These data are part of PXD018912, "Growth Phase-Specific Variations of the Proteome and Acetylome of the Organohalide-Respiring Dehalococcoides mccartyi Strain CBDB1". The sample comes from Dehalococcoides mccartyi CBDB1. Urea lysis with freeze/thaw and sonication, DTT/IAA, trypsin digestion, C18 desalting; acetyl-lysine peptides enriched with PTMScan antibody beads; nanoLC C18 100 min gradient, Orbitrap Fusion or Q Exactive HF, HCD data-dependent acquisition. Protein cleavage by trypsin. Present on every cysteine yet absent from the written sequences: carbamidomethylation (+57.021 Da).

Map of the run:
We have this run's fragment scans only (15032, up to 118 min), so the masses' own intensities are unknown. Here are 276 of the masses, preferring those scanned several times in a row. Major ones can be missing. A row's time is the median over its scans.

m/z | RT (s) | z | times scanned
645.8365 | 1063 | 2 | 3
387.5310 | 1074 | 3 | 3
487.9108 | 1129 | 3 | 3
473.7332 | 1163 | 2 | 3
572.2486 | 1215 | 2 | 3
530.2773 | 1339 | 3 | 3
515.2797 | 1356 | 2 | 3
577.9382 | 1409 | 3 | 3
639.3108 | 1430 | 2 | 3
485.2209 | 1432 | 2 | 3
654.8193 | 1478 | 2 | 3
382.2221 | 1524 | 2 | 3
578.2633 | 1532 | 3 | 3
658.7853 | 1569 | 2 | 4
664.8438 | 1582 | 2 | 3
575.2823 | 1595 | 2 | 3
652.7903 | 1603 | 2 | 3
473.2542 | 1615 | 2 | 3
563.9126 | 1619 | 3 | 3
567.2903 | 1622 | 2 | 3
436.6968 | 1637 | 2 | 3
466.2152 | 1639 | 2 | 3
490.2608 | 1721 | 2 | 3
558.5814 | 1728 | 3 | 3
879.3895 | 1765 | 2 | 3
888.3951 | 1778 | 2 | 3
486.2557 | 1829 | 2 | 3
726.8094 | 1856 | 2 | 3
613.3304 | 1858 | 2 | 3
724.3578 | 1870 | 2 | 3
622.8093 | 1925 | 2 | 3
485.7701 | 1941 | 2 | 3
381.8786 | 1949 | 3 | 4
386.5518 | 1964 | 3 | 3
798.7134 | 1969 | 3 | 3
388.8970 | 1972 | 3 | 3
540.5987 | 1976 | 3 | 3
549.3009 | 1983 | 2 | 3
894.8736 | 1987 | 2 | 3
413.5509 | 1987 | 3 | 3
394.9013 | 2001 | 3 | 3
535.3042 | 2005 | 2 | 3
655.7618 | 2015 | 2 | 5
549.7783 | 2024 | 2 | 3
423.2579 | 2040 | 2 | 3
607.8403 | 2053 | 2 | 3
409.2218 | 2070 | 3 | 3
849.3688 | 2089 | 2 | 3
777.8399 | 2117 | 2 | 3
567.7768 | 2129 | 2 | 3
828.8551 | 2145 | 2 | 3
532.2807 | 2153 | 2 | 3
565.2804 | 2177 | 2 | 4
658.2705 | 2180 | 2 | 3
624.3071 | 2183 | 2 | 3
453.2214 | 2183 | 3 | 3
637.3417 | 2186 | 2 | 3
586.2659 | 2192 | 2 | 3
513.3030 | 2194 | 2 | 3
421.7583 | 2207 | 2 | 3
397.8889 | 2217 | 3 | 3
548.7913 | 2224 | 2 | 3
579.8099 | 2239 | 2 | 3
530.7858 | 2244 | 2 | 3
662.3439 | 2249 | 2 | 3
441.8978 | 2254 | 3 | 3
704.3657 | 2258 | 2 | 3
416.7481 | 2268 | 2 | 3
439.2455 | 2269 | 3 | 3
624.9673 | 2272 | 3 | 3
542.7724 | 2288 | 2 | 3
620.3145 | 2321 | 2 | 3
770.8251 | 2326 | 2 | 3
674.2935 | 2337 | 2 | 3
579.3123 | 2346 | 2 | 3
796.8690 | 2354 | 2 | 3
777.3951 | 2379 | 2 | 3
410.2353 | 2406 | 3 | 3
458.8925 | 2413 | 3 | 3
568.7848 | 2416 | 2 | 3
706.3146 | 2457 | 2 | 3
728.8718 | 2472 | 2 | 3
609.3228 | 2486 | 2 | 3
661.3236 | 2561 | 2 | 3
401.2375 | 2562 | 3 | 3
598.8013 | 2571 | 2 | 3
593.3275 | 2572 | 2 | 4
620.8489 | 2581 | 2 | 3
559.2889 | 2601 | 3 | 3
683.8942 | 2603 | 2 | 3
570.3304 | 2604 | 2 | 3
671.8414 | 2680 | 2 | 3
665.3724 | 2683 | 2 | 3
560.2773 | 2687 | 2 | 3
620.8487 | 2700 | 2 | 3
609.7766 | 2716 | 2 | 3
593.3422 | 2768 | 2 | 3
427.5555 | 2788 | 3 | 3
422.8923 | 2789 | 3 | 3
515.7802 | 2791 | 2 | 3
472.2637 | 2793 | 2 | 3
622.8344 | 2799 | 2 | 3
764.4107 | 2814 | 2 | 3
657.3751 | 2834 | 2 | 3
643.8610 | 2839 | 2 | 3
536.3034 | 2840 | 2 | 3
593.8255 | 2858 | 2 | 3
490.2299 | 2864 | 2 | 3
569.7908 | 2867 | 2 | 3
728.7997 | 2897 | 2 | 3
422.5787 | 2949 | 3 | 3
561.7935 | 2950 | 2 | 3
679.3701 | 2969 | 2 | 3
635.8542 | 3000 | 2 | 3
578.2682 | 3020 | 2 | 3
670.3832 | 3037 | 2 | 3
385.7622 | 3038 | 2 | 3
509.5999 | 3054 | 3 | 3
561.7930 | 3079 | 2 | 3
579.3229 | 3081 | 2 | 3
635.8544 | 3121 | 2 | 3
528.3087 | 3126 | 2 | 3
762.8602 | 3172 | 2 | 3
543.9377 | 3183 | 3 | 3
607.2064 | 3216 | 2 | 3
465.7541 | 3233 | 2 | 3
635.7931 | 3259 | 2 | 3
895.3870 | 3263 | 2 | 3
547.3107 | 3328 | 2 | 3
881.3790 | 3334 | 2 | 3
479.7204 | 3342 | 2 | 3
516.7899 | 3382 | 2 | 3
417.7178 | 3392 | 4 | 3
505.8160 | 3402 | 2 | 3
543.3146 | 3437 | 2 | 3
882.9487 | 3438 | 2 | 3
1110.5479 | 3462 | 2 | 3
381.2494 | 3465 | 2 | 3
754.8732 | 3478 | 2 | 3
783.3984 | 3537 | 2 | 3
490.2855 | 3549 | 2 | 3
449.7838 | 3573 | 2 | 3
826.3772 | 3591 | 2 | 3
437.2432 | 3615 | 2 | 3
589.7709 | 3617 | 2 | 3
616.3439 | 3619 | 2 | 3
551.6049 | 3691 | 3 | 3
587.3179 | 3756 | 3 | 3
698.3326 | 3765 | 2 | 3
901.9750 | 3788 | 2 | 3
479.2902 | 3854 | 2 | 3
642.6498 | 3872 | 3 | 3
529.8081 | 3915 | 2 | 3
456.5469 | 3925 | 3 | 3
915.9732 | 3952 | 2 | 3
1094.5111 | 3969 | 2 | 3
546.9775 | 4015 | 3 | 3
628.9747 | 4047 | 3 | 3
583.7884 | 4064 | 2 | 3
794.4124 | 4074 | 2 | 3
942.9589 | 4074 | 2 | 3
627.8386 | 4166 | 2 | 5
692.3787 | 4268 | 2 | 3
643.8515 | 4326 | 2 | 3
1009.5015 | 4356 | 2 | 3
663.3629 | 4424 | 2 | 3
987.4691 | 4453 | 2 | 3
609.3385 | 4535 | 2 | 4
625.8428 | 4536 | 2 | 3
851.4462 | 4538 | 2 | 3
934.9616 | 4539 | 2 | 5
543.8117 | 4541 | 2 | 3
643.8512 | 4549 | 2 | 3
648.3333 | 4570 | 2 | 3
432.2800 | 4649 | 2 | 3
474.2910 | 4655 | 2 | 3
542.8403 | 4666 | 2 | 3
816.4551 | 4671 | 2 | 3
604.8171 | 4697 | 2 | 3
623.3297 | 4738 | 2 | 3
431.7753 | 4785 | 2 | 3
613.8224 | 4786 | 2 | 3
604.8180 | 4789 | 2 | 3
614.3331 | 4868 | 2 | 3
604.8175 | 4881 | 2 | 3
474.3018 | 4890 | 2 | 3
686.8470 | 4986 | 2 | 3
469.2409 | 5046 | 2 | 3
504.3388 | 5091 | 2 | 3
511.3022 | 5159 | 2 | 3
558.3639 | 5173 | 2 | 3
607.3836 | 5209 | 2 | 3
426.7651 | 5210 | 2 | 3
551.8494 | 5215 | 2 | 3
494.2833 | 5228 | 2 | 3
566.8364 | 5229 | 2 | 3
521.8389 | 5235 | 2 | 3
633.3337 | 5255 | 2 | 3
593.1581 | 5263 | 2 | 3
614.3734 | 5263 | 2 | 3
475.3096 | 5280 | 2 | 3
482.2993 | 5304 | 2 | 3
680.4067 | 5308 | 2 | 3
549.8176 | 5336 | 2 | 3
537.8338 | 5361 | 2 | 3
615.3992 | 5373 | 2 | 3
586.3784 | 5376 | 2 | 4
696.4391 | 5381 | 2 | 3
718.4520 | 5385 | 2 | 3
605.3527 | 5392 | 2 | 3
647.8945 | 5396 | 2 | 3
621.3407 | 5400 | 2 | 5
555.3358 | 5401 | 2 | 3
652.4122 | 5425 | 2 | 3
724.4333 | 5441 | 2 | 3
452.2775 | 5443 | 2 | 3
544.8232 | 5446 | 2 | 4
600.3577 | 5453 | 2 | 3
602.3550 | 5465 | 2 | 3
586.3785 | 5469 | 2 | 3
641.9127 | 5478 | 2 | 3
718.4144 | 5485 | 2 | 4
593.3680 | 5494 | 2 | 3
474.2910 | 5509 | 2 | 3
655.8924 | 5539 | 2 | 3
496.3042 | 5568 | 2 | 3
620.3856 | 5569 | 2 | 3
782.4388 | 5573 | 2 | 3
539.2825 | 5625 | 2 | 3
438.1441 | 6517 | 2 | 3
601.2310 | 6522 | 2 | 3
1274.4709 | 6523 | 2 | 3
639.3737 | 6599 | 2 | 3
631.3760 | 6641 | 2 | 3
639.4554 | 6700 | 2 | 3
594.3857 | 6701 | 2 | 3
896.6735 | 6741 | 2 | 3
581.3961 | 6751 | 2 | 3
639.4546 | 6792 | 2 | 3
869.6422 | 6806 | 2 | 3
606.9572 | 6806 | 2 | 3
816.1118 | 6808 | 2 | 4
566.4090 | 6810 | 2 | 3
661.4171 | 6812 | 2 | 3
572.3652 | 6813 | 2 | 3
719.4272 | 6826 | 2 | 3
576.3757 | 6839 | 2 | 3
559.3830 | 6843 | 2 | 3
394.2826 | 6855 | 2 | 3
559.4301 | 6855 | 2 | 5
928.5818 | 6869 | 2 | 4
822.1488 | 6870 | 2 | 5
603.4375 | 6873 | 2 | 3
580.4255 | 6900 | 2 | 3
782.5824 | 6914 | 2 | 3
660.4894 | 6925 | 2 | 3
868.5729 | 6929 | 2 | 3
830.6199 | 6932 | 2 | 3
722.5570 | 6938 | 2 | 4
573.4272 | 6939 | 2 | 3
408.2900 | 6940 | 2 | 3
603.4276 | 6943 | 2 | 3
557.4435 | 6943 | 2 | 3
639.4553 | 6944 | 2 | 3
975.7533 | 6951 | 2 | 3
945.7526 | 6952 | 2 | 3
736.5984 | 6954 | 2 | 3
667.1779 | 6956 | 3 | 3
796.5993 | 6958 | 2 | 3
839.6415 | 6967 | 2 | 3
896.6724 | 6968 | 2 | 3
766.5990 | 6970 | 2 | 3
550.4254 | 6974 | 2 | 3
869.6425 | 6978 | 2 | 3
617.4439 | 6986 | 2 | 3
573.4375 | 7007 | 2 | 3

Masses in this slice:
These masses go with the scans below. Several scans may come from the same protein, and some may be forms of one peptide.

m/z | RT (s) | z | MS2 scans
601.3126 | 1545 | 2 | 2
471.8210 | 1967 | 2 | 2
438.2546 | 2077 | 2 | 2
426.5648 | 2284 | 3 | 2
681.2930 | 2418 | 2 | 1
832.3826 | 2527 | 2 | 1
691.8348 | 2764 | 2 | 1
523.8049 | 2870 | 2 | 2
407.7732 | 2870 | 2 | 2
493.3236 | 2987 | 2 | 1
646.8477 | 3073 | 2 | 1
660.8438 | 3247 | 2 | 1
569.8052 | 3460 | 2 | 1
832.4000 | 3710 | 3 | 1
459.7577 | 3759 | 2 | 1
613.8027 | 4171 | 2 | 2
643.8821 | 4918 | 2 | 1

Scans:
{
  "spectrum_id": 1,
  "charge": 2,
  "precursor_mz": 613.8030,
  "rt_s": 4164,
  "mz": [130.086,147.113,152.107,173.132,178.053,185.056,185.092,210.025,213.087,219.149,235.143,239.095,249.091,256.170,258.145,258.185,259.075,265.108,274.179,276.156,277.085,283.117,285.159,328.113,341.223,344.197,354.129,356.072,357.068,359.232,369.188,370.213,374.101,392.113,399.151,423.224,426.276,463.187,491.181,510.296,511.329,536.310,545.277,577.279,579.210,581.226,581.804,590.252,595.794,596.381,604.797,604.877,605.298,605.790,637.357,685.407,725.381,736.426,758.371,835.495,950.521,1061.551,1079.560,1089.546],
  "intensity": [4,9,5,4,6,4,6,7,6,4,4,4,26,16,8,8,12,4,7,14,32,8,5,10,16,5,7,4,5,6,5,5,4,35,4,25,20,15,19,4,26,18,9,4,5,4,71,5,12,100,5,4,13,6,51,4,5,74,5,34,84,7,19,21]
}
Sequence: M(ox)EDVVTLFEK - 0.99
From: Orotate phosphoribosyltransferase (pyrE, A0A916NZ66)
Fragment assignments:
y1-17	130.086
y1	147.113
b2-64	213.087
a2	249.091
y2-18	258.145
b2-18	259.075
y2	276.156
b2	277.085
b3-64	328.113
b3-18	374.101
b3	392.113
y3	423.224
a4	463.187
b4	491.181
y4	536.310
p-64(2+)	581.804
b5	590.252
p-18(2+)	604.797
y5	637.357
y6	736.426
y7	835.495
y8	950.521
y9-18	1061.551
y9	1079.560

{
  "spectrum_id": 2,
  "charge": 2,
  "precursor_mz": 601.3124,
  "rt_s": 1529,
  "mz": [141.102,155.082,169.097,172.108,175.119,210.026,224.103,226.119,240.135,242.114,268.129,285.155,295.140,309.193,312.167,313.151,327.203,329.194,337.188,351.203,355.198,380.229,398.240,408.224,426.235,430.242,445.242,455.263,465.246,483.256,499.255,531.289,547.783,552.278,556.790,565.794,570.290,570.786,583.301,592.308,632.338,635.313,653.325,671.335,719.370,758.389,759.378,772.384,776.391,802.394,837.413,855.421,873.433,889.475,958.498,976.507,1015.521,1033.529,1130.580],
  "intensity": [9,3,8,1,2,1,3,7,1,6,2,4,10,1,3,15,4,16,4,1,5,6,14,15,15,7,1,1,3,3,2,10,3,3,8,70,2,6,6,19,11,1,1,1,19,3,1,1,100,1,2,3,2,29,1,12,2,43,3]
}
Sequence: APGSIGSTTTPGR - 0.99
From: Large ribosomal subunit protein uL3 (rplC, Q3ZZM4)
Fragment assignments:
a2	141.102
int. PG	155.082
b2	169.097
y1	175.119
int. PGS-18	224.103
b3	226.119
int. PGS	242.114
a4	285.155
b4-18	295.140
y3-17	312.167
b4	313.151
y3	329.194
int. PGSI	355.198
a5	398.240
b5-18	408.224
b5	426.235
y4	430.242
y9(2+)	445.242
a6	455.263
b6-18	465.246
b6	483.256
int. PGSIGS	499.255
y5	531.289
b7-18	552.278
y12-18(2+)	556.790
y12(2+)	565.794
b7	570.290
p-18(2+)	592.308
y6	632.338
b8-18	653.325
b8	671.335
y7	719.370
b9	772.384
y8	776.391
b10-18	855.421
b10	873.433
y9	889.475
y10-18	958.498
y10	976.507
y11-18	1015.521
y11	1033.529
y12	1130.580

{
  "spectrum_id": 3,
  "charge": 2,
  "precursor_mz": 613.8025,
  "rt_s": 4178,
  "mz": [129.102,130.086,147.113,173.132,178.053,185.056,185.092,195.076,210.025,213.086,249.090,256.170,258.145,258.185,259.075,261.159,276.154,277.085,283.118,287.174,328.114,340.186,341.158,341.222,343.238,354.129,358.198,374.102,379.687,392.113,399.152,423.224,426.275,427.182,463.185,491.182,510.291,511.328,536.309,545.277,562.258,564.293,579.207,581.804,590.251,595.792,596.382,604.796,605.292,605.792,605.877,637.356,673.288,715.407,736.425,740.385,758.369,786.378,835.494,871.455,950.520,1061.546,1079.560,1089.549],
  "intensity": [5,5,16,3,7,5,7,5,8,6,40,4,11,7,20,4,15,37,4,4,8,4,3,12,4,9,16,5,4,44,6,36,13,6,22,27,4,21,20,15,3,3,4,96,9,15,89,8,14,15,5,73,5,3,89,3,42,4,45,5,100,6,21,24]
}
Same precursor as scan 1 and at about the same time. Recurring here: that scan's y2, y3, y4, y5, y6, y7, y8 and y9.
Sequence: M(ox)EDVVTLFEK - 0.99
From: Orotate phosphoribosyltransferase (pyrE, A0A916NZ66)
Fragment assignments:
y1-18	129.102
y1-17	130.086
y1	147.113
b2-64	213.086
a2	249.090
y2-18	258.145
b2-18	259.075
int. LF	261.159
y2	276.154
b2	277.085
b3-64	328.114
b3-18	374.102
b3	392.113
y3	423.224
b4-64	427.182
a4	463.185
b4	491.182
y4	536.309
a5	562.258
p-64(2+)	581.804
b5	590.251
p-18(2+)	604.796
p-17(2+)	605.292
p-17(2+) isotope	605.792
y5	637.356
b6-18	673.288
y6	736.425
b7-64	740.385
b7-18	786.378
y7	835.494
y8	950.520
y9-18	1061.546
y9	1079.560

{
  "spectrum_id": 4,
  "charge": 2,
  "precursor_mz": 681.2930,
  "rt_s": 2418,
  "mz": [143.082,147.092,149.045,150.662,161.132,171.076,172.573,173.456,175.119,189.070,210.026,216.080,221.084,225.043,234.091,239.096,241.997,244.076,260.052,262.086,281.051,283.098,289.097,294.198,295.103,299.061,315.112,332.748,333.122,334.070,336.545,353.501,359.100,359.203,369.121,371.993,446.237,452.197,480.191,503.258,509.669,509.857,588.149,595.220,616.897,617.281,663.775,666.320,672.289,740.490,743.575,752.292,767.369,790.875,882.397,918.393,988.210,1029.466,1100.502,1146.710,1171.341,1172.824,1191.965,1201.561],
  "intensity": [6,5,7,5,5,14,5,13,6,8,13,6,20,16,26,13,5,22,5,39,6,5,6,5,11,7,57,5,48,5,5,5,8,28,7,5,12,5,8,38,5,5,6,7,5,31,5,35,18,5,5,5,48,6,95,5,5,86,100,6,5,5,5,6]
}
Sequence: CTAFDTYGSPSR - 0.99
From: Uncharacterized protein (cbdbA893, A0A916KMG6)
Fragment assignments:
y1	175.119
a2	234.091
b2-18	244.076
b2	262.086
b3-18	315.112
b3	333.122
y3	359.203
y4	446.237
a4	452.197
b4	480.191
y5	503.258
b5	595.220
y6	666.320
p-18(2+)	672.289
y7	767.369
y8	882.397
y9	1029.466
y10	1100.502

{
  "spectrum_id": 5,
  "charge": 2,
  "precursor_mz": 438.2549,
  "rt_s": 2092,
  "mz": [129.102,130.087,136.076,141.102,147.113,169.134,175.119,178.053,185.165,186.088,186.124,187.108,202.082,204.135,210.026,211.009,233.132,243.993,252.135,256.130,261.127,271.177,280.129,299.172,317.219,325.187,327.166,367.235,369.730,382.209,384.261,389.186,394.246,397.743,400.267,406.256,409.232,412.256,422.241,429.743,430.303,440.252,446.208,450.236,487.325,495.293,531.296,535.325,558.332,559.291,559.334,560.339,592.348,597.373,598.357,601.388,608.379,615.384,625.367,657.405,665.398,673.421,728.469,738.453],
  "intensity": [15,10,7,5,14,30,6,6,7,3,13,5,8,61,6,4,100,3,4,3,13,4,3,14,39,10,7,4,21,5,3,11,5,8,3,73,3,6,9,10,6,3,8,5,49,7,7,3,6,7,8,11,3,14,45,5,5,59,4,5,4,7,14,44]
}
Sequence: M(ox)IQGIIGK - 0.99
From: Large ribosomal subunit protein uL3 (rplC, Q3ZZM4)
Fragment assignments:
y1-18	129.102
y1-17	130.087
y1	147.113
int. QG	186.088
y2-18	186.124
y2-17	187.108
y2	204.135
a2	233.132
b2	261.127
int. IQG	299.172
y3	317.219
b3-64	325.187
b4-64	382.209
b3	389.186
p-64(2+)	406.256
int. IQGI	412.256
p-17(2+)	429.743
y4	430.303
b4	446.208
y5	487.325
b5-64	495.293
a5	531.296
b5	559.291
y6-17	598.357
b6-64	608.379
y6	615.384
b7-64	665.398
y7	728.469

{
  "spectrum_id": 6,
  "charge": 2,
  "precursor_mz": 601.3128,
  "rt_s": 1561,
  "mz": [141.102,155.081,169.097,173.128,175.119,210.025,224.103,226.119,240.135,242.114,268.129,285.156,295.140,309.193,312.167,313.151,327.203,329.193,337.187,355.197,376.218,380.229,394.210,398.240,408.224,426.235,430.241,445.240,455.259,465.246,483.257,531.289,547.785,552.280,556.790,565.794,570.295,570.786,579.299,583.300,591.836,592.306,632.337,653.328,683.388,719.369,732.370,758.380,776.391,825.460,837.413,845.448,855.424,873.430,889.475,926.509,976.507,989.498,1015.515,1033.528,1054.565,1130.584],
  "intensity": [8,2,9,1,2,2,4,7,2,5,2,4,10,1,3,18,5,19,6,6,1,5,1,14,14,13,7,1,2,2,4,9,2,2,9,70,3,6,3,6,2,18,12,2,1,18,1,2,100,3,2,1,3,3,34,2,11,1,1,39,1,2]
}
Same precursor as scan 2. Shared peaks include scan 2's y7, y8, y9, y9(2+), y10, y11, y12 and y12(2+).
Sequence: APGSIGSTTTPGR - 0.99
From: Large ribosomal subunit protein uL3 (rplC, Q3ZZM4)
Fragment assignments:
a2	141.102
int. PG	155.081
b2	169.097
y1	175.119
int. PGS-18	224.103
b3	226.119
int. PGS	242.114
a4	285.156
b4-18	295.140
y3-17	312.167
b4	313.151
y3	329.193
int. PGSI	355.197
a5	398.240
b5-18	408.224
b5	426.235
y4	430.241
y9(2+)	445.240
a6	455.259
b6-18	465.246
b6	483.257
y5	531.289
b7-18	552.280
y12-18(2+)	556.790
y12(2+)	565.794
b7	570.295
p-18(2+)	592.306
y6	632.337
b8-18	653.328
y7	719.369
y8-18	758.380
y8	776.391
b10-18	855.424
b10	873.430
y9	889.475
y10	976.507
y11-18	1015.515
y11	1033.528
y12	1130.584

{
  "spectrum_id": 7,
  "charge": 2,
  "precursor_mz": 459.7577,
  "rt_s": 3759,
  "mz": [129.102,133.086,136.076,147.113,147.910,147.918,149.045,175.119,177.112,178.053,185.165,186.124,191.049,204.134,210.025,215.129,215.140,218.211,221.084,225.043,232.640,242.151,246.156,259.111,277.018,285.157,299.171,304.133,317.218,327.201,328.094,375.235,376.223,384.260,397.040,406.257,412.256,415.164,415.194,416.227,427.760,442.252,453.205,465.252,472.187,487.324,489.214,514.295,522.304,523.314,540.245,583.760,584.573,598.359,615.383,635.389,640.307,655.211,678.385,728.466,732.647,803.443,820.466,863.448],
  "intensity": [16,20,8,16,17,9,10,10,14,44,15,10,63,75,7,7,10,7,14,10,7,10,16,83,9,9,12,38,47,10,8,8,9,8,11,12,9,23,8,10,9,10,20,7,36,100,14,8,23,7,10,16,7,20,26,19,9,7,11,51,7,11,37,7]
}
Against scan 5, this peptide measures about 43.01 Da heavier. The peaks in common include that scan's y1, y2, y3, y5, y6 and y7. Moved by the same mass: scan 5's b2 to 304.133, b4 to 489.214.
Sequence: (carb)-M(ox)IQGIIGK - 0.90
From: Large ribosomal subunit protein uL3 (rplC, Q3ZZM4)
Fragment assignments:
y1-18	129.102
y1	147.113
y2-18	186.124
b1	191.049
y2	204.134
int. IQ	242.151
int. IQG	299.171
b2	304.133
y3	317.218
int. IQGI	412.256
b3-17	415.164
p-64(2+)	427.760
b4-17	472.187
y5	487.324
b4	489.214
y6-17	598.359
y6	615.383
y7	728.466

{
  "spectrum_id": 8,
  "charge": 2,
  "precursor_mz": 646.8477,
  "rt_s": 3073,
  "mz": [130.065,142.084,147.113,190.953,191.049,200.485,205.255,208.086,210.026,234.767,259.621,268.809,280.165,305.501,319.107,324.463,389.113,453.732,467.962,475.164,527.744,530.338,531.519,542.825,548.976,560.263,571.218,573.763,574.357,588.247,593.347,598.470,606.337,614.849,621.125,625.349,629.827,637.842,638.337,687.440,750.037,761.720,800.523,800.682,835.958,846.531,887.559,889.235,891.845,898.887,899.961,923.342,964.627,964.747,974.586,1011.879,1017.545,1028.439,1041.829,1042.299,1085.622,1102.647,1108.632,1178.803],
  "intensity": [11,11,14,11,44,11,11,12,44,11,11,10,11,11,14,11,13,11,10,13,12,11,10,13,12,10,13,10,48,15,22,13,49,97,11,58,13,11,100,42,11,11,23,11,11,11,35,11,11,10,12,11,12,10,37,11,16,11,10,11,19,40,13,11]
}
Sequence: (carb)-M(ox)QSSLIGKIEK - 0.90
From: SWIM-type domain-containing protein (cbdbA20, A0A916KL74)
Fragment assignments:
y1	147.113
b1	191.049
b2	319.107
b3-17	389.113
b4-18	475.164
y10-18(2+)	542.825
y5	574.357
b5-18	588.247
p-64(2+)	614.849
p-18(2+)	637.842
p-17(2+)	638.337
y6	687.440
y7	800.523
y8	887.559
y9	974.586
b9	1017.545
y10-17	1085.622
y10	1102.647

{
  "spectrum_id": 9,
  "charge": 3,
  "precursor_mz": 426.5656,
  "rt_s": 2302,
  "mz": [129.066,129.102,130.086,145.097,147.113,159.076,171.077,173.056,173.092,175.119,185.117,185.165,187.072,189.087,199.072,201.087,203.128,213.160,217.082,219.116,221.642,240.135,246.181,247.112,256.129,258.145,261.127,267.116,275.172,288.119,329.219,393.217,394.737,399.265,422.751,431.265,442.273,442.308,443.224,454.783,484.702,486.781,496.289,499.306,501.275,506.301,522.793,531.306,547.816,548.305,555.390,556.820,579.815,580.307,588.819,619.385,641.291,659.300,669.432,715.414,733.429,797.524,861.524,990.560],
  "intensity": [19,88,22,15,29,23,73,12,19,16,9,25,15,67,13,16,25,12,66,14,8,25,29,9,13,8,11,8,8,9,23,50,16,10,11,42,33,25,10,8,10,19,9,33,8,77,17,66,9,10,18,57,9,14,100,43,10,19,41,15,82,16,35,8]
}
Sequence: TDAEKNLLM(ox)VK - 0.99
From: Large ribosomal subunit protein uL3 (rplC, Q3ZZM4)
Fragment assignments:
y1-18	129.102
y1-17	130.086
y1	147.113
int. DA-28	159.076
int. AE-28	173.092
int. DA	187.072
a2	189.087
b2-18	199.072
int. AE	201.087
b2	217.082
int. M(ox)V-28	219.116
int. EK-18	240.135
y2	246.181
int. M(ox)V	247.112
int. EK	258.145
int. LM(ox)	261.127
b3	288.119
y3-64	329.219
y3	393.217
y7-64(2+)	399.265
y7-17(2+)	422.751
y7(2+)	431.265
int. AEKN	443.224
y8-18(2+)	486.781
y9-64(2+)	499.306
y4	506.301
y9-17(2+)	522.793
y9(2+)	531.306
y5-64	555.390
y10-64(2+)	556.820
y10-18(2+)	579.815
y10-17(2+)	580.307
y10(2+)	588.819
y5	619.385
b6-18	641.291
b6	659.300
y6-64	669.432
y6	733.429
y7-64	797.524
y7	861.524
y8	990.560

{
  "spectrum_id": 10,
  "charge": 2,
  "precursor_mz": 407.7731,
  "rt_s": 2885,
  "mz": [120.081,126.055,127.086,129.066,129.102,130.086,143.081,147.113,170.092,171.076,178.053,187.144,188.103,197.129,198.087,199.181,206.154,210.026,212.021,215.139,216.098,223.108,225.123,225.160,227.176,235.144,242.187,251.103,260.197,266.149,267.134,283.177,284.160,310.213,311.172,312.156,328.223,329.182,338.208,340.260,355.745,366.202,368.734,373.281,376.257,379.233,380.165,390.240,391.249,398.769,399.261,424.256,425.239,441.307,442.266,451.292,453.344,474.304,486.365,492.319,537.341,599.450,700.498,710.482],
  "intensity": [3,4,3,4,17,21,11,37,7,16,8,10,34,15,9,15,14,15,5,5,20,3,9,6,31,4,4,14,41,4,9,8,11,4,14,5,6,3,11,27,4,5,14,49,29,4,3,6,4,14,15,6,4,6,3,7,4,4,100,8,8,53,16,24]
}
Sequence: NTIILIK - 0.99
From: Large ribosomal subunit protein uL3 (rplC, Q3ZZM4)
Fragment assignments:
y1-18	129.102
y1-17	130.086
y1	147.113
int. TI-28	187.144
a2	188.103
int. TI-18	197.129
b2-18	198.087
int. II-28	199.181
int. TI	215.139
b2	216.098
int. II	227.176
y2-18	242.187
y2	260.197
int. TII-18	310.213
b3-18	311.172
b3-17	312.156
int. TII	328.223
b3	329.182
int. IIL	340.260
y3	373.281
p-18(2+)	398.769
p-17(2+)	399.261
b4-18	424.256
b4-17	425.239
int. TIIL	441.307
b4	442.266
int. IILI	453.344
y4	486.365
b5-18	537.341
y5	599.450
y6	700.498

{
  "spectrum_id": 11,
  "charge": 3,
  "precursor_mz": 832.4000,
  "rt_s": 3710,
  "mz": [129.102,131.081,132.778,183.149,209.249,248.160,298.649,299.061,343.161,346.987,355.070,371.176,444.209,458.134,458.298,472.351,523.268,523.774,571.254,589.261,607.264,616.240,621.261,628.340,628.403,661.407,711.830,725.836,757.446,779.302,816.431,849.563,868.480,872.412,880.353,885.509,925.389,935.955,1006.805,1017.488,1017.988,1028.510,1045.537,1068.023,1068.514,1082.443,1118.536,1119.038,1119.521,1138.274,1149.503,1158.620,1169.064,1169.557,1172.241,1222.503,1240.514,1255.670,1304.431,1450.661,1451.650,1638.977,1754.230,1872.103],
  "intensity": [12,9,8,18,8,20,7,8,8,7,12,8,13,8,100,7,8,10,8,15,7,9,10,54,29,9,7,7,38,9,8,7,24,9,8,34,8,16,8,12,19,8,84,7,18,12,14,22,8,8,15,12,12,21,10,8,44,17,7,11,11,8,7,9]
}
Sequence: SATTTYKPDDCPLCQEGLPLTK - 0.99
From: Orotate phosphoribosyltransferase (pyrE, A0A916NZ66)
Fragment assignments:
y1-18	129.102
a2	131.081
y2	248.160
b4-18	343.161
int. CPL	371.176
b5-18	444.209
y4	458.298
y9(2+)	523.268
y9(2+) isotope	523.774
y11(2+)	628.340
y6	628.403
b13(2+)	725.836
y7	757.446
y8-17	868.480
y8	885.509
b16-18(2+)	925.389
y16(2+)	935.955
y17(2+)	1017.488
y17(2+) isotope	1017.988
y9-17	1028.510
y9	1045.537
y18(2+)	1068.023
y19(2+)	1118.536
y19(2+) isotope	1119.038
y10	1158.620
y20(2+)	1169.064
y20(2+) isotope	1169.557
b11-18	1222.503
b11	1240.514
y11	1255.670
b13	1450.661

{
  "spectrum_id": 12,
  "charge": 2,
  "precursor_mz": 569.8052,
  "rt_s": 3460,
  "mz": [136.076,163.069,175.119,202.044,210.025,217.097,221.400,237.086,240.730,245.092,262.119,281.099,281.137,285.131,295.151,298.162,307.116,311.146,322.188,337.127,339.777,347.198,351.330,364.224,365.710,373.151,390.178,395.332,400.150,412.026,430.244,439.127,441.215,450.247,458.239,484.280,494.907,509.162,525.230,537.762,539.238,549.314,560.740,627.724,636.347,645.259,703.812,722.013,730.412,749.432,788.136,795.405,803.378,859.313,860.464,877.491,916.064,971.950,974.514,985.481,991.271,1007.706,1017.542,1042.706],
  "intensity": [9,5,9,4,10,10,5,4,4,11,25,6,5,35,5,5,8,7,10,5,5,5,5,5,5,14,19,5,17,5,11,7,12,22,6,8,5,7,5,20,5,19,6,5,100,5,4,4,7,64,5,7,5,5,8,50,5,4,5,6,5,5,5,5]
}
Sequence: FNQLSVQFR - 0.99
From: SWIM-type domain-containing protein (cbdbA20, A0A916KL74)
Fragment assignments:
y1	175.119
b2-17	245.092
b2	262.119
y2	322.188
b3-17	373.151
b3	390.178
y7-18(2+)	430.244
y3	450.247
y4	549.314
y5	636.347
y6	749.432
y7-17	860.464
y7	877.491
y8-17	974.514

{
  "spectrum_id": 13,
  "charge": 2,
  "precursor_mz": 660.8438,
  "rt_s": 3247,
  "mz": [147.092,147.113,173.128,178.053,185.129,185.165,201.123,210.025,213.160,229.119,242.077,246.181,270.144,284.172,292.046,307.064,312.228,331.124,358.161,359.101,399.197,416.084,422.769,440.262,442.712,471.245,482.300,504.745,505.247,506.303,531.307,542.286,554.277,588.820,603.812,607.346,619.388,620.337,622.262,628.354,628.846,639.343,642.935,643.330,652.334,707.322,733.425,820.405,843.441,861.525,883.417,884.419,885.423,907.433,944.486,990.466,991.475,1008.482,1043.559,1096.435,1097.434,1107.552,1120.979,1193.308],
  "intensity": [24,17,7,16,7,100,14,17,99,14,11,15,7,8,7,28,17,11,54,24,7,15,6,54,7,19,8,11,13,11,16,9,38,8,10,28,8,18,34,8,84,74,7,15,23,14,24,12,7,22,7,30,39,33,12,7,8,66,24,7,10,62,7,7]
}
Sequence: (carb)-TDAEKNLLM(ox)VK - 0.40
From: Large ribosomal subunit protein uL3 (rplC, Q3ZZM4), if the peptide is right
Fragment assignments:
y1	147.113
b2-18	242.077
y2	246.181
b3	331.124
b7-18(2+)	399.197
y4	506.303
y9(2+)	531.307
y10(2+)	588.820
y5	619.388
p-64(2+)	628.846
p-17(2+)	652.334
y6	733.425
y7	861.525

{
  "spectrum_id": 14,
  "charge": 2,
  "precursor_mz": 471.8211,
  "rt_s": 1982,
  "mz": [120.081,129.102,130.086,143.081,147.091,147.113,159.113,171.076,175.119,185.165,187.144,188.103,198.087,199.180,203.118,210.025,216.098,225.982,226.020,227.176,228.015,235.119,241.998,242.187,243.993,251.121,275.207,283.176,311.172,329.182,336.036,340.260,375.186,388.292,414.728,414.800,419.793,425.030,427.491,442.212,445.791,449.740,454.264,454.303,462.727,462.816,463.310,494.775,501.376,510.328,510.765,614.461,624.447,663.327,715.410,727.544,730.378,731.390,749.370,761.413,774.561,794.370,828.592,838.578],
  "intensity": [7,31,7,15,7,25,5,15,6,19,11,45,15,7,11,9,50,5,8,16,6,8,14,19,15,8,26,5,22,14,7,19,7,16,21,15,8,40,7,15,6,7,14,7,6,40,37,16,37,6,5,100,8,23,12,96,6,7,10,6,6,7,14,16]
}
Compared with scan 10, the neutral mass is about 128.10 Da heavier. Shared peaks include that scan's b2, b3 and y1. Moved by the same mass: that scan's y2 to 388.292 (y3 here), y3 to 501.376 (y4 here), y4 to 614.461 (y5 here), y5 to 727.544 (y6 here), y6 to 828.592 (y7 here).
Sequence: NTIILIKK - 0.99
From: Large ribosomal subunit protein uL3 (rplC, Q3ZZM4)
Fragment assignments:
y1-18	129.102
y1-17	130.086
y1	147.113
a2	188.103
b2-18	198.087
int. II-28	199.180
b2	216.098
int. II	227.176
int. IK	242.187
y2	275.207
b3-18	311.172
b3	329.182
int. IIL	340.260
y3	388.292
y7(2+)	414.800
p-18(2+)	462.816
p-17(2+)	463.310
y4	501.376
y5	614.461
y6	727.544
y7	828.592

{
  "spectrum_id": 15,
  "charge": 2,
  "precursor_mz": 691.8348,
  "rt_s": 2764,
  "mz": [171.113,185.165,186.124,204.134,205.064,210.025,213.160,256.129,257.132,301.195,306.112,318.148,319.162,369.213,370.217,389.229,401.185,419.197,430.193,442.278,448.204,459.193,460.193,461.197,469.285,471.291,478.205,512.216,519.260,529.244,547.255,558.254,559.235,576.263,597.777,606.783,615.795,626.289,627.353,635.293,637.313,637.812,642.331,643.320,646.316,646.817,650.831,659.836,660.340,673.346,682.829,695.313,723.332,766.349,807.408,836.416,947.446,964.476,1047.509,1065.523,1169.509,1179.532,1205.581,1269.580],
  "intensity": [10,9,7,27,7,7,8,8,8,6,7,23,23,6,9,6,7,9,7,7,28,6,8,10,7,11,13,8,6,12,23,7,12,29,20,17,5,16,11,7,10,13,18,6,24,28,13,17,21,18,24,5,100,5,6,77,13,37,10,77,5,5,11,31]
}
Sequence: IGM(ox)TQIFQEDGK - 0.99
From: Large ribosomal subunit protein uL3 (rplC, Q3ZZM4)
Fragment assignments:
b2	171.113
y2-18	186.124
y2	204.134
int. GM(ox)	205.064
int. GM(ox)T	306.112
b3	318.148
y3	319.162
b4-18	401.185
b4	419.197
y4-18	430.193
y4	448.204
a5	519.260
b5-18	529.244
b5	547.255
y5-18	558.254
y5-17	559.235
y5	576.263
y10-18(2+)	597.777
y10(2+)	606.783
y11-18(2+)	626.289
y11(2+)	635.293
b6-18	642.331
p-64(2+)	659.836
b6	660.340
p-18(2+)	682.829
y6	723.332
b7	807.408
y7	836.416
y8-17	947.446
y8	964.476
y9-18	1047.509
y9	1065.523
b10	1179.532
y11-64	1205.581
y11	1269.580

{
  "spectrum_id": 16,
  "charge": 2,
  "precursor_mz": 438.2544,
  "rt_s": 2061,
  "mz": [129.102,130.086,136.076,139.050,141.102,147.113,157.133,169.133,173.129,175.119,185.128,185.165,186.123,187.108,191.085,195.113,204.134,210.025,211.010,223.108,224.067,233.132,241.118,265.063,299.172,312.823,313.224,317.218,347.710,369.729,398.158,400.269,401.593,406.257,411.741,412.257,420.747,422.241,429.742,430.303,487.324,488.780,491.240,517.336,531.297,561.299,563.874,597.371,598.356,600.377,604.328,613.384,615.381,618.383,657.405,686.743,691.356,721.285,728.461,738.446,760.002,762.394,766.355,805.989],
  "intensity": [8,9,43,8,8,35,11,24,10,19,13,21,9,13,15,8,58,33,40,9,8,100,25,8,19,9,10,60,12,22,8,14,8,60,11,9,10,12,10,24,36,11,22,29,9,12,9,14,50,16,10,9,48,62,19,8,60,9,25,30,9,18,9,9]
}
Same precursor as scan 5. Shared peaks include that scan's y1, y2, y3, y4, y5, y6 and y7.
Sequence: M(ox)IQGIIGK - 0.99
From: Large ribosomal subunit protein uL3 (rplC, Q3ZZM4)
Fragment assignments:
y1-18	129.102
y1-17	130.086
y1	147.113
y2-18	186.123
y2-17	187.108
y2	204.134
a2	233.132
int. IQG	299.172
y3	317.218
p-64(2+)	406.257
int. IQGI	412.257
p-17(2+)	429.742
y4	430.303
y5	487.324
y6-17	598.356
y6	615.381
y7	728.461

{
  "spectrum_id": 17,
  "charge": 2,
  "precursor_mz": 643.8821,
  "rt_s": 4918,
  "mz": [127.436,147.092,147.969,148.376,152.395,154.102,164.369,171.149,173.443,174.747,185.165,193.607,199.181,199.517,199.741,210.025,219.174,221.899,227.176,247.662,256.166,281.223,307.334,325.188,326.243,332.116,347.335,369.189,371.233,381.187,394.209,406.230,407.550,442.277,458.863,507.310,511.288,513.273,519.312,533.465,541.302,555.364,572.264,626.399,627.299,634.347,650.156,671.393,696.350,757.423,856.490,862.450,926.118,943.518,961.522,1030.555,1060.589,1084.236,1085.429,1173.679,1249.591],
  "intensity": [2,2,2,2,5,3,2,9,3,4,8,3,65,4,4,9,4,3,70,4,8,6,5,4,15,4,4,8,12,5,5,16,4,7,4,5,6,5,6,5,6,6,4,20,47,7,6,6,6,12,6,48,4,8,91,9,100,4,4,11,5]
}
Sequence: ILVVDDILTTGK - 0.99
From: Orotate phosphoribosyltransferase (pyrE, A0A916NZ66)
Fragment assignments:
a2	199.181
b2	227.176
b3	326.243
y4	406.230
y5	519.312
y8	862.450
y9-18	943.518
y9	961.522
y10	1060.589
y11	1173.679

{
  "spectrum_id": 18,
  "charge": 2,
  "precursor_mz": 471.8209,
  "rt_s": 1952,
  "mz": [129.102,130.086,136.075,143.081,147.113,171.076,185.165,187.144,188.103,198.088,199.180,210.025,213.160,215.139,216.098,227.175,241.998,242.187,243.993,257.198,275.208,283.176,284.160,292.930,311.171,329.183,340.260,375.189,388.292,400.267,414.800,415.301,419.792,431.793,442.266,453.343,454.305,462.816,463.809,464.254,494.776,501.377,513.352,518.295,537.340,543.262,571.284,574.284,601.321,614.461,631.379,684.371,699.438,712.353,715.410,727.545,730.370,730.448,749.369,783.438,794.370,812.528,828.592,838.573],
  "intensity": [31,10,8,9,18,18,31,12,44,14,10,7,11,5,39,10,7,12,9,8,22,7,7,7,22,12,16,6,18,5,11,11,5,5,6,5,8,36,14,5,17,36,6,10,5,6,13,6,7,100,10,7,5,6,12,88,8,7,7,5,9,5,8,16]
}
The same precursor as scan 14. The peaks in common include scan 14's y1, y2, y3, y4, y5, y6, y7 and y7(2+).
Sequence: NTIILIKK - 0.99
From: Large ribosomal subunit protein uL3 (rplC, Q3ZZM4)
Fragment assignments:
y1-18	129.102
y1-17	130.086
y1	147.113
int. TI-28	187.144
a2	188.103
b2-18	198.088
int. II-28	199.180
int. TI	215.139
b2	216.098
int. II	227.175
int. IK	242.187
y2-18	257.198
y2	275.208
b3-18	311.171
b3	329.183
int. IIL	340.260
y3	388.292
y7(2+)	414.800
y7(2+) isotope	415.301
b4	442.266
int. IILI	453.343
p-18(2+)	462.816
y4	501.377
b5-18	537.340
y5	614.461
y6	727.545
y7	828.592

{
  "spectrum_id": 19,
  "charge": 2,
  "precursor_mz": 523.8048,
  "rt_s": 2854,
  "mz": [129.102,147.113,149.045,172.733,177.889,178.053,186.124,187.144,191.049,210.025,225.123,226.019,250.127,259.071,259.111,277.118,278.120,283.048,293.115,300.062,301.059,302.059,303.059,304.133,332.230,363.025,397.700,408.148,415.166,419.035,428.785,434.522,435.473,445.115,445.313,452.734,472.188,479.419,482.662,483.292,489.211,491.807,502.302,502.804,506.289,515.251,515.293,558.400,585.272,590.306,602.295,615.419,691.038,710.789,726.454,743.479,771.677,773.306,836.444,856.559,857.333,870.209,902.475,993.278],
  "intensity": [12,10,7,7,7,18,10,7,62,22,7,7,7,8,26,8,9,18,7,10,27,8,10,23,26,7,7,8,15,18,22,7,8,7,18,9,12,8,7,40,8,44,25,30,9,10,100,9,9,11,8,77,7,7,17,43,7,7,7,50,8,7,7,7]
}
Relative to scan 7, this peptide measures about 128.09 Da heavier. Recurring here: that scan's b1, b2, b4 and y1. Moved by the same mass: scan 7's y2 to 332.230 (y3 here), y3 to 445.313 (y4 here), y5 to 615.419 (y6 here), y6 to 743.479 (y7 here), y7 to 856.559 (y8 here).
Sequence: (carb)-M(ox)IQGIIGKK - 0.90
From: Large ribosomal subunit protein uL3 (rplC, Q3ZZM4)
Fragment assignments:
y1-18	129.102
y1	147.113
int. GK	186.124
b1	191.049
b2	304.133
y3	332.230
b3-17	415.166
y8(2+)	428.785
y4	445.313
b4-17	472.188
b4	489.211
p-64(2+)	491.807
p-17(2+)	515.293
y5	558.400
b5-17	585.272
b5	602.295
y6	615.419
y7-17	726.454
y7	743.479
y8	856.559

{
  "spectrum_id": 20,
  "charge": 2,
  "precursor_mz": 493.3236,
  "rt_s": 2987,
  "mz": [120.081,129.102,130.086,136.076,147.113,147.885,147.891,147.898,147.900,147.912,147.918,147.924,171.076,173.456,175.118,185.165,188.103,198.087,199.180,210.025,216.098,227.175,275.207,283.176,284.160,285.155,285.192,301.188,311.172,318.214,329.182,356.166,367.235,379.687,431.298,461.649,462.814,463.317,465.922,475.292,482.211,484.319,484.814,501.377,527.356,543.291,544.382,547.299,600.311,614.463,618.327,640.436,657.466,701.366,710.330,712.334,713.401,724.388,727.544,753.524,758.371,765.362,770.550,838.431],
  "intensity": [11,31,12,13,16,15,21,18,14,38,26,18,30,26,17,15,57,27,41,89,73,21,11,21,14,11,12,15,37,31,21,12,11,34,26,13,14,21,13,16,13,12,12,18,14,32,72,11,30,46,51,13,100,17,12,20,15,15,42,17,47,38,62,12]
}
Against scan 14, the neutral mass is about 43.00 Da heavier. Shared peaks include that scan's b2, b3 and y1. Moved by the same mass: scan 14's y2 to 318.214, y3 to 431.298, y4 to 544.382, y5 to 657.466, y6 to 770.550.
Sequence: NTIILIK(carb)K - 0.90
From: Large ribosomal subunit protein uL3 (rplC, Q3ZZM4)
Fragment assignments:
y1-18	129.102
y1-17	130.086
y1	147.113
a2	188.103
b2-18	198.087
b2	216.098
a3	301.188
b3-18	311.172
y2	318.214
b3	329.182
y3	431.298
p-18(2+)	484.319
p-17(2+)	484.814
y4-17	527.356
y4	544.382
y5-17	640.436
y5	657.466
y6-17	753.524
y6	770.550

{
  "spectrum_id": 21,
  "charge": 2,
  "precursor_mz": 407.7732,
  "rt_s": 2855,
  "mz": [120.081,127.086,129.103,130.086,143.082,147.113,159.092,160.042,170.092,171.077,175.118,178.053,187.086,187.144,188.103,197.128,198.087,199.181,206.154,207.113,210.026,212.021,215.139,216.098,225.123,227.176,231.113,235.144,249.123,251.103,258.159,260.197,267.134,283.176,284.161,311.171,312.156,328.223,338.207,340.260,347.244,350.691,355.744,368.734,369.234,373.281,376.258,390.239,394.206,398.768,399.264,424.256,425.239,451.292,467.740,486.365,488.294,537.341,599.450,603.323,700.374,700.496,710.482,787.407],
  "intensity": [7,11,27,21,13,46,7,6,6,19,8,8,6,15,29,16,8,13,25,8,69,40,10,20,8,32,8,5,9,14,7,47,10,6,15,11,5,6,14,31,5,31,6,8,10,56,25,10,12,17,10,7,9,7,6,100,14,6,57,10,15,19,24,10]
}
Same precursor as scan 10. Recurring here: that scan's b2, y1, y2, y3, y4, y5 and y6.
Sequence: NTIILIK - 0.99
From: Large ribosomal subunit protein uL3 (rplC, Q3ZZM4)
Fragment assignments:
y1-18	129.103
y1-17	130.086
y1	147.113
int. TI-28	187.144
a2	188.103
int. TI-18	197.128
b2-18	198.087
int. II-28	199.181
int. TI	215.139
b2	216.098
int. II	227.176
y2	260.197
b3-18	311.171
b3-17	312.156
int. TII	328.223
int. IIL	340.260
y3	373.281
p-18(2+)	398.768
p-17(2+)	399.264
b4-18	424.256
b4-17	425.239
y4	486.365
b5-18	537.341
y5	599.450
y6	700.496
Another precursor seems to contribute: VWFSPDKANR, 3+, precursor 407.21. Ions: y1 175.118, y4 488.294, y5 603.323, y6 700.374, y7 787.407

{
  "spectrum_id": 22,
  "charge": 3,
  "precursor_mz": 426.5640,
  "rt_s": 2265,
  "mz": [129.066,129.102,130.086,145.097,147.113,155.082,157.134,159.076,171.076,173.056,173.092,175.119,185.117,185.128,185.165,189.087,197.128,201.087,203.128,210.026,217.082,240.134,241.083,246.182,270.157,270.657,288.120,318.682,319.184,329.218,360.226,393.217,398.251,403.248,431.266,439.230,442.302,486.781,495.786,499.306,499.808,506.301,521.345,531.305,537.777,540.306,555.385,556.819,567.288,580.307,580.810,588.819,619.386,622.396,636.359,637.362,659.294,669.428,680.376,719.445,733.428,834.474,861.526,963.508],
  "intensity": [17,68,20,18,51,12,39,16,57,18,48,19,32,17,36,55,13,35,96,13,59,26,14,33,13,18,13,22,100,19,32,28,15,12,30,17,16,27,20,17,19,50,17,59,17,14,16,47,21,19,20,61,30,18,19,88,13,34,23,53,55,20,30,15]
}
Same precursor as scan 9. Recurring here: that scan's y3, y4, y5, y6, y7, y7(2+), y9(2+) and y10(2+).
Sequence: TDAEKNLLM(ox)VK - 0.99
From: Large ribosomal subunit protein uL3 (rplC, Q3ZZM4)
Fragment assignments:
y1-18	129.102
y1-17	130.086
y1	147.113
a2	189.087
b2	217.082
y2	246.182
b3	288.120
y3-64	329.218
y3	393.217
y7(2+)	431.266
y4-64	442.302
y8-18(2+)	486.781
y8(2+)	495.786
y9-64(2+)	499.306
y9-64(2+) isotope	499.808
y4	506.301
y9(2+)	531.305
y5-64	555.385
y10-64(2+)	556.819
y10-17(2+)	580.307
y10-17(2+) isotope	580.810
y10(2+)	588.819
y5	619.386
b6	659.294
y6-64	669.428
y6	733.428
y7	861.526
Another precursor seems to contribute: LAEEDPTFKVK, 3+, precursor 426.23. Ions: b2 185.128, y4 521.345, y5 622.396, y6 719.445, y7 834.474

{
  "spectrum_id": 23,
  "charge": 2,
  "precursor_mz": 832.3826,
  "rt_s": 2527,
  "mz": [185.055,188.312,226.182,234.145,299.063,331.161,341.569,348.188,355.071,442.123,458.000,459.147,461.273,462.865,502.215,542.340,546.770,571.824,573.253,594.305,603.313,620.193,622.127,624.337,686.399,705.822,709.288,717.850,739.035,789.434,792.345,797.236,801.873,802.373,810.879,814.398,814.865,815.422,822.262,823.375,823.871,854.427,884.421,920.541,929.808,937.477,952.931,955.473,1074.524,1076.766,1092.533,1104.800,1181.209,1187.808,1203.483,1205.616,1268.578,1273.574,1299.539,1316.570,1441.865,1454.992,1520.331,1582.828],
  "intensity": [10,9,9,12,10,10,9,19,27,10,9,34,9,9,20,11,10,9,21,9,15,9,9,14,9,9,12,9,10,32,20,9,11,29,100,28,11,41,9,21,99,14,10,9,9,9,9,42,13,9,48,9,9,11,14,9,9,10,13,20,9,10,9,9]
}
Sequence: (carb)-GENDIHTTEYINSK - 0.70
From: SWIM-type domain-containing protein (cbdbA20, A0A916KL74), if the peptide is right
Fragment assignments:
y2	234.145
y3-17	331.161
y3	348.188
b4-17	442.123
b4	459.147
y4	461.273
y9(2+)	546.770
y10-18(2+)	594.305
y10(2+)	603.313
y5	624.337
b6	709.288
y12(2+)	717.850
p-18(2+)	823.375
p-17(2+)	823.871
y7	854.427
y8	955.473
y9-18	1074.524
y9	1092.533
b10	1203.483
y10	1205.616
b11-17	1299.539
b11	1316.570

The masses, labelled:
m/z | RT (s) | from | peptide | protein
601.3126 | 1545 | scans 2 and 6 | APGSIGSTTTPGR | rplC
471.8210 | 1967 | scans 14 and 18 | NTIILIKK | rplC
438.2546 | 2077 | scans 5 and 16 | M(ox)IQGIIGK | rplC
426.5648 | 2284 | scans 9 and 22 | TDAEKNLLM(ox)VK | rplC
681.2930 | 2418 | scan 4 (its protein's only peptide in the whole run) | CTAFDTYGSPSR | cbdbA893 (rests on one peptide)
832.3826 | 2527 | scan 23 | (carb)-GENDIHTTEYINSK (uncertain) | cbdbA20, if the peptide is right
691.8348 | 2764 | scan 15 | IGM(ox)TQIFQEDGK | rplC
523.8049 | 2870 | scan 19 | (carb)-M(ox)IQGIIGKK | rplC
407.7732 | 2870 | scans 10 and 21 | NTIILIK | rplC
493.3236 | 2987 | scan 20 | NTIILIK(carb)K | rplC
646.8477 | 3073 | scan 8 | (carb)-M(ox)QSSLIGKIEK | cbdbA20
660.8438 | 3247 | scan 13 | (carb)-TDAEKNLLM(ox)VK (only a guess) | rplC, if the peptide is right
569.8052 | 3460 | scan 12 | FNQLSVQFR | cbdbA20
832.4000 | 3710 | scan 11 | SATTTYKPDDCPLCQEGLPLTK | pyrE
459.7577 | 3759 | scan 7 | (carb)-M(ox)IQGIIGK | rplC
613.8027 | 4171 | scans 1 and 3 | M(ox)EDVVTLFEK | pyrE
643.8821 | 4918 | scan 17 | ILVVDDILTTGK | pyrE

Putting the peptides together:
- Scans 1, 3, 11 and 17: 3 peptides of Orotate phosphoribosyltransferase (pyrE, A0A916NZ66). These scans cover residues 1-10, 109-120 and 162-183 of its 187 residues.
- Scans 2, 5, 6, 7, 9, 10, 14, 15, 16, 18, 19, 20, 21 and 22: 7 peptides of Large ribosomal subunit protein uL3 (rplC, Q3ZZM4). These scans cover residues 1-21, 139-151, 177-187 and 195-202 of its 205 residues. Scan 13 may belong here too.
- Scans 8 and 12: 2 peptides of SWIM-type domain-containing protein (cbdbA20, A0A916KL74). These scans cover residues 1-11 and 24-32 of its 87 residues. Scan 23 may belong here too.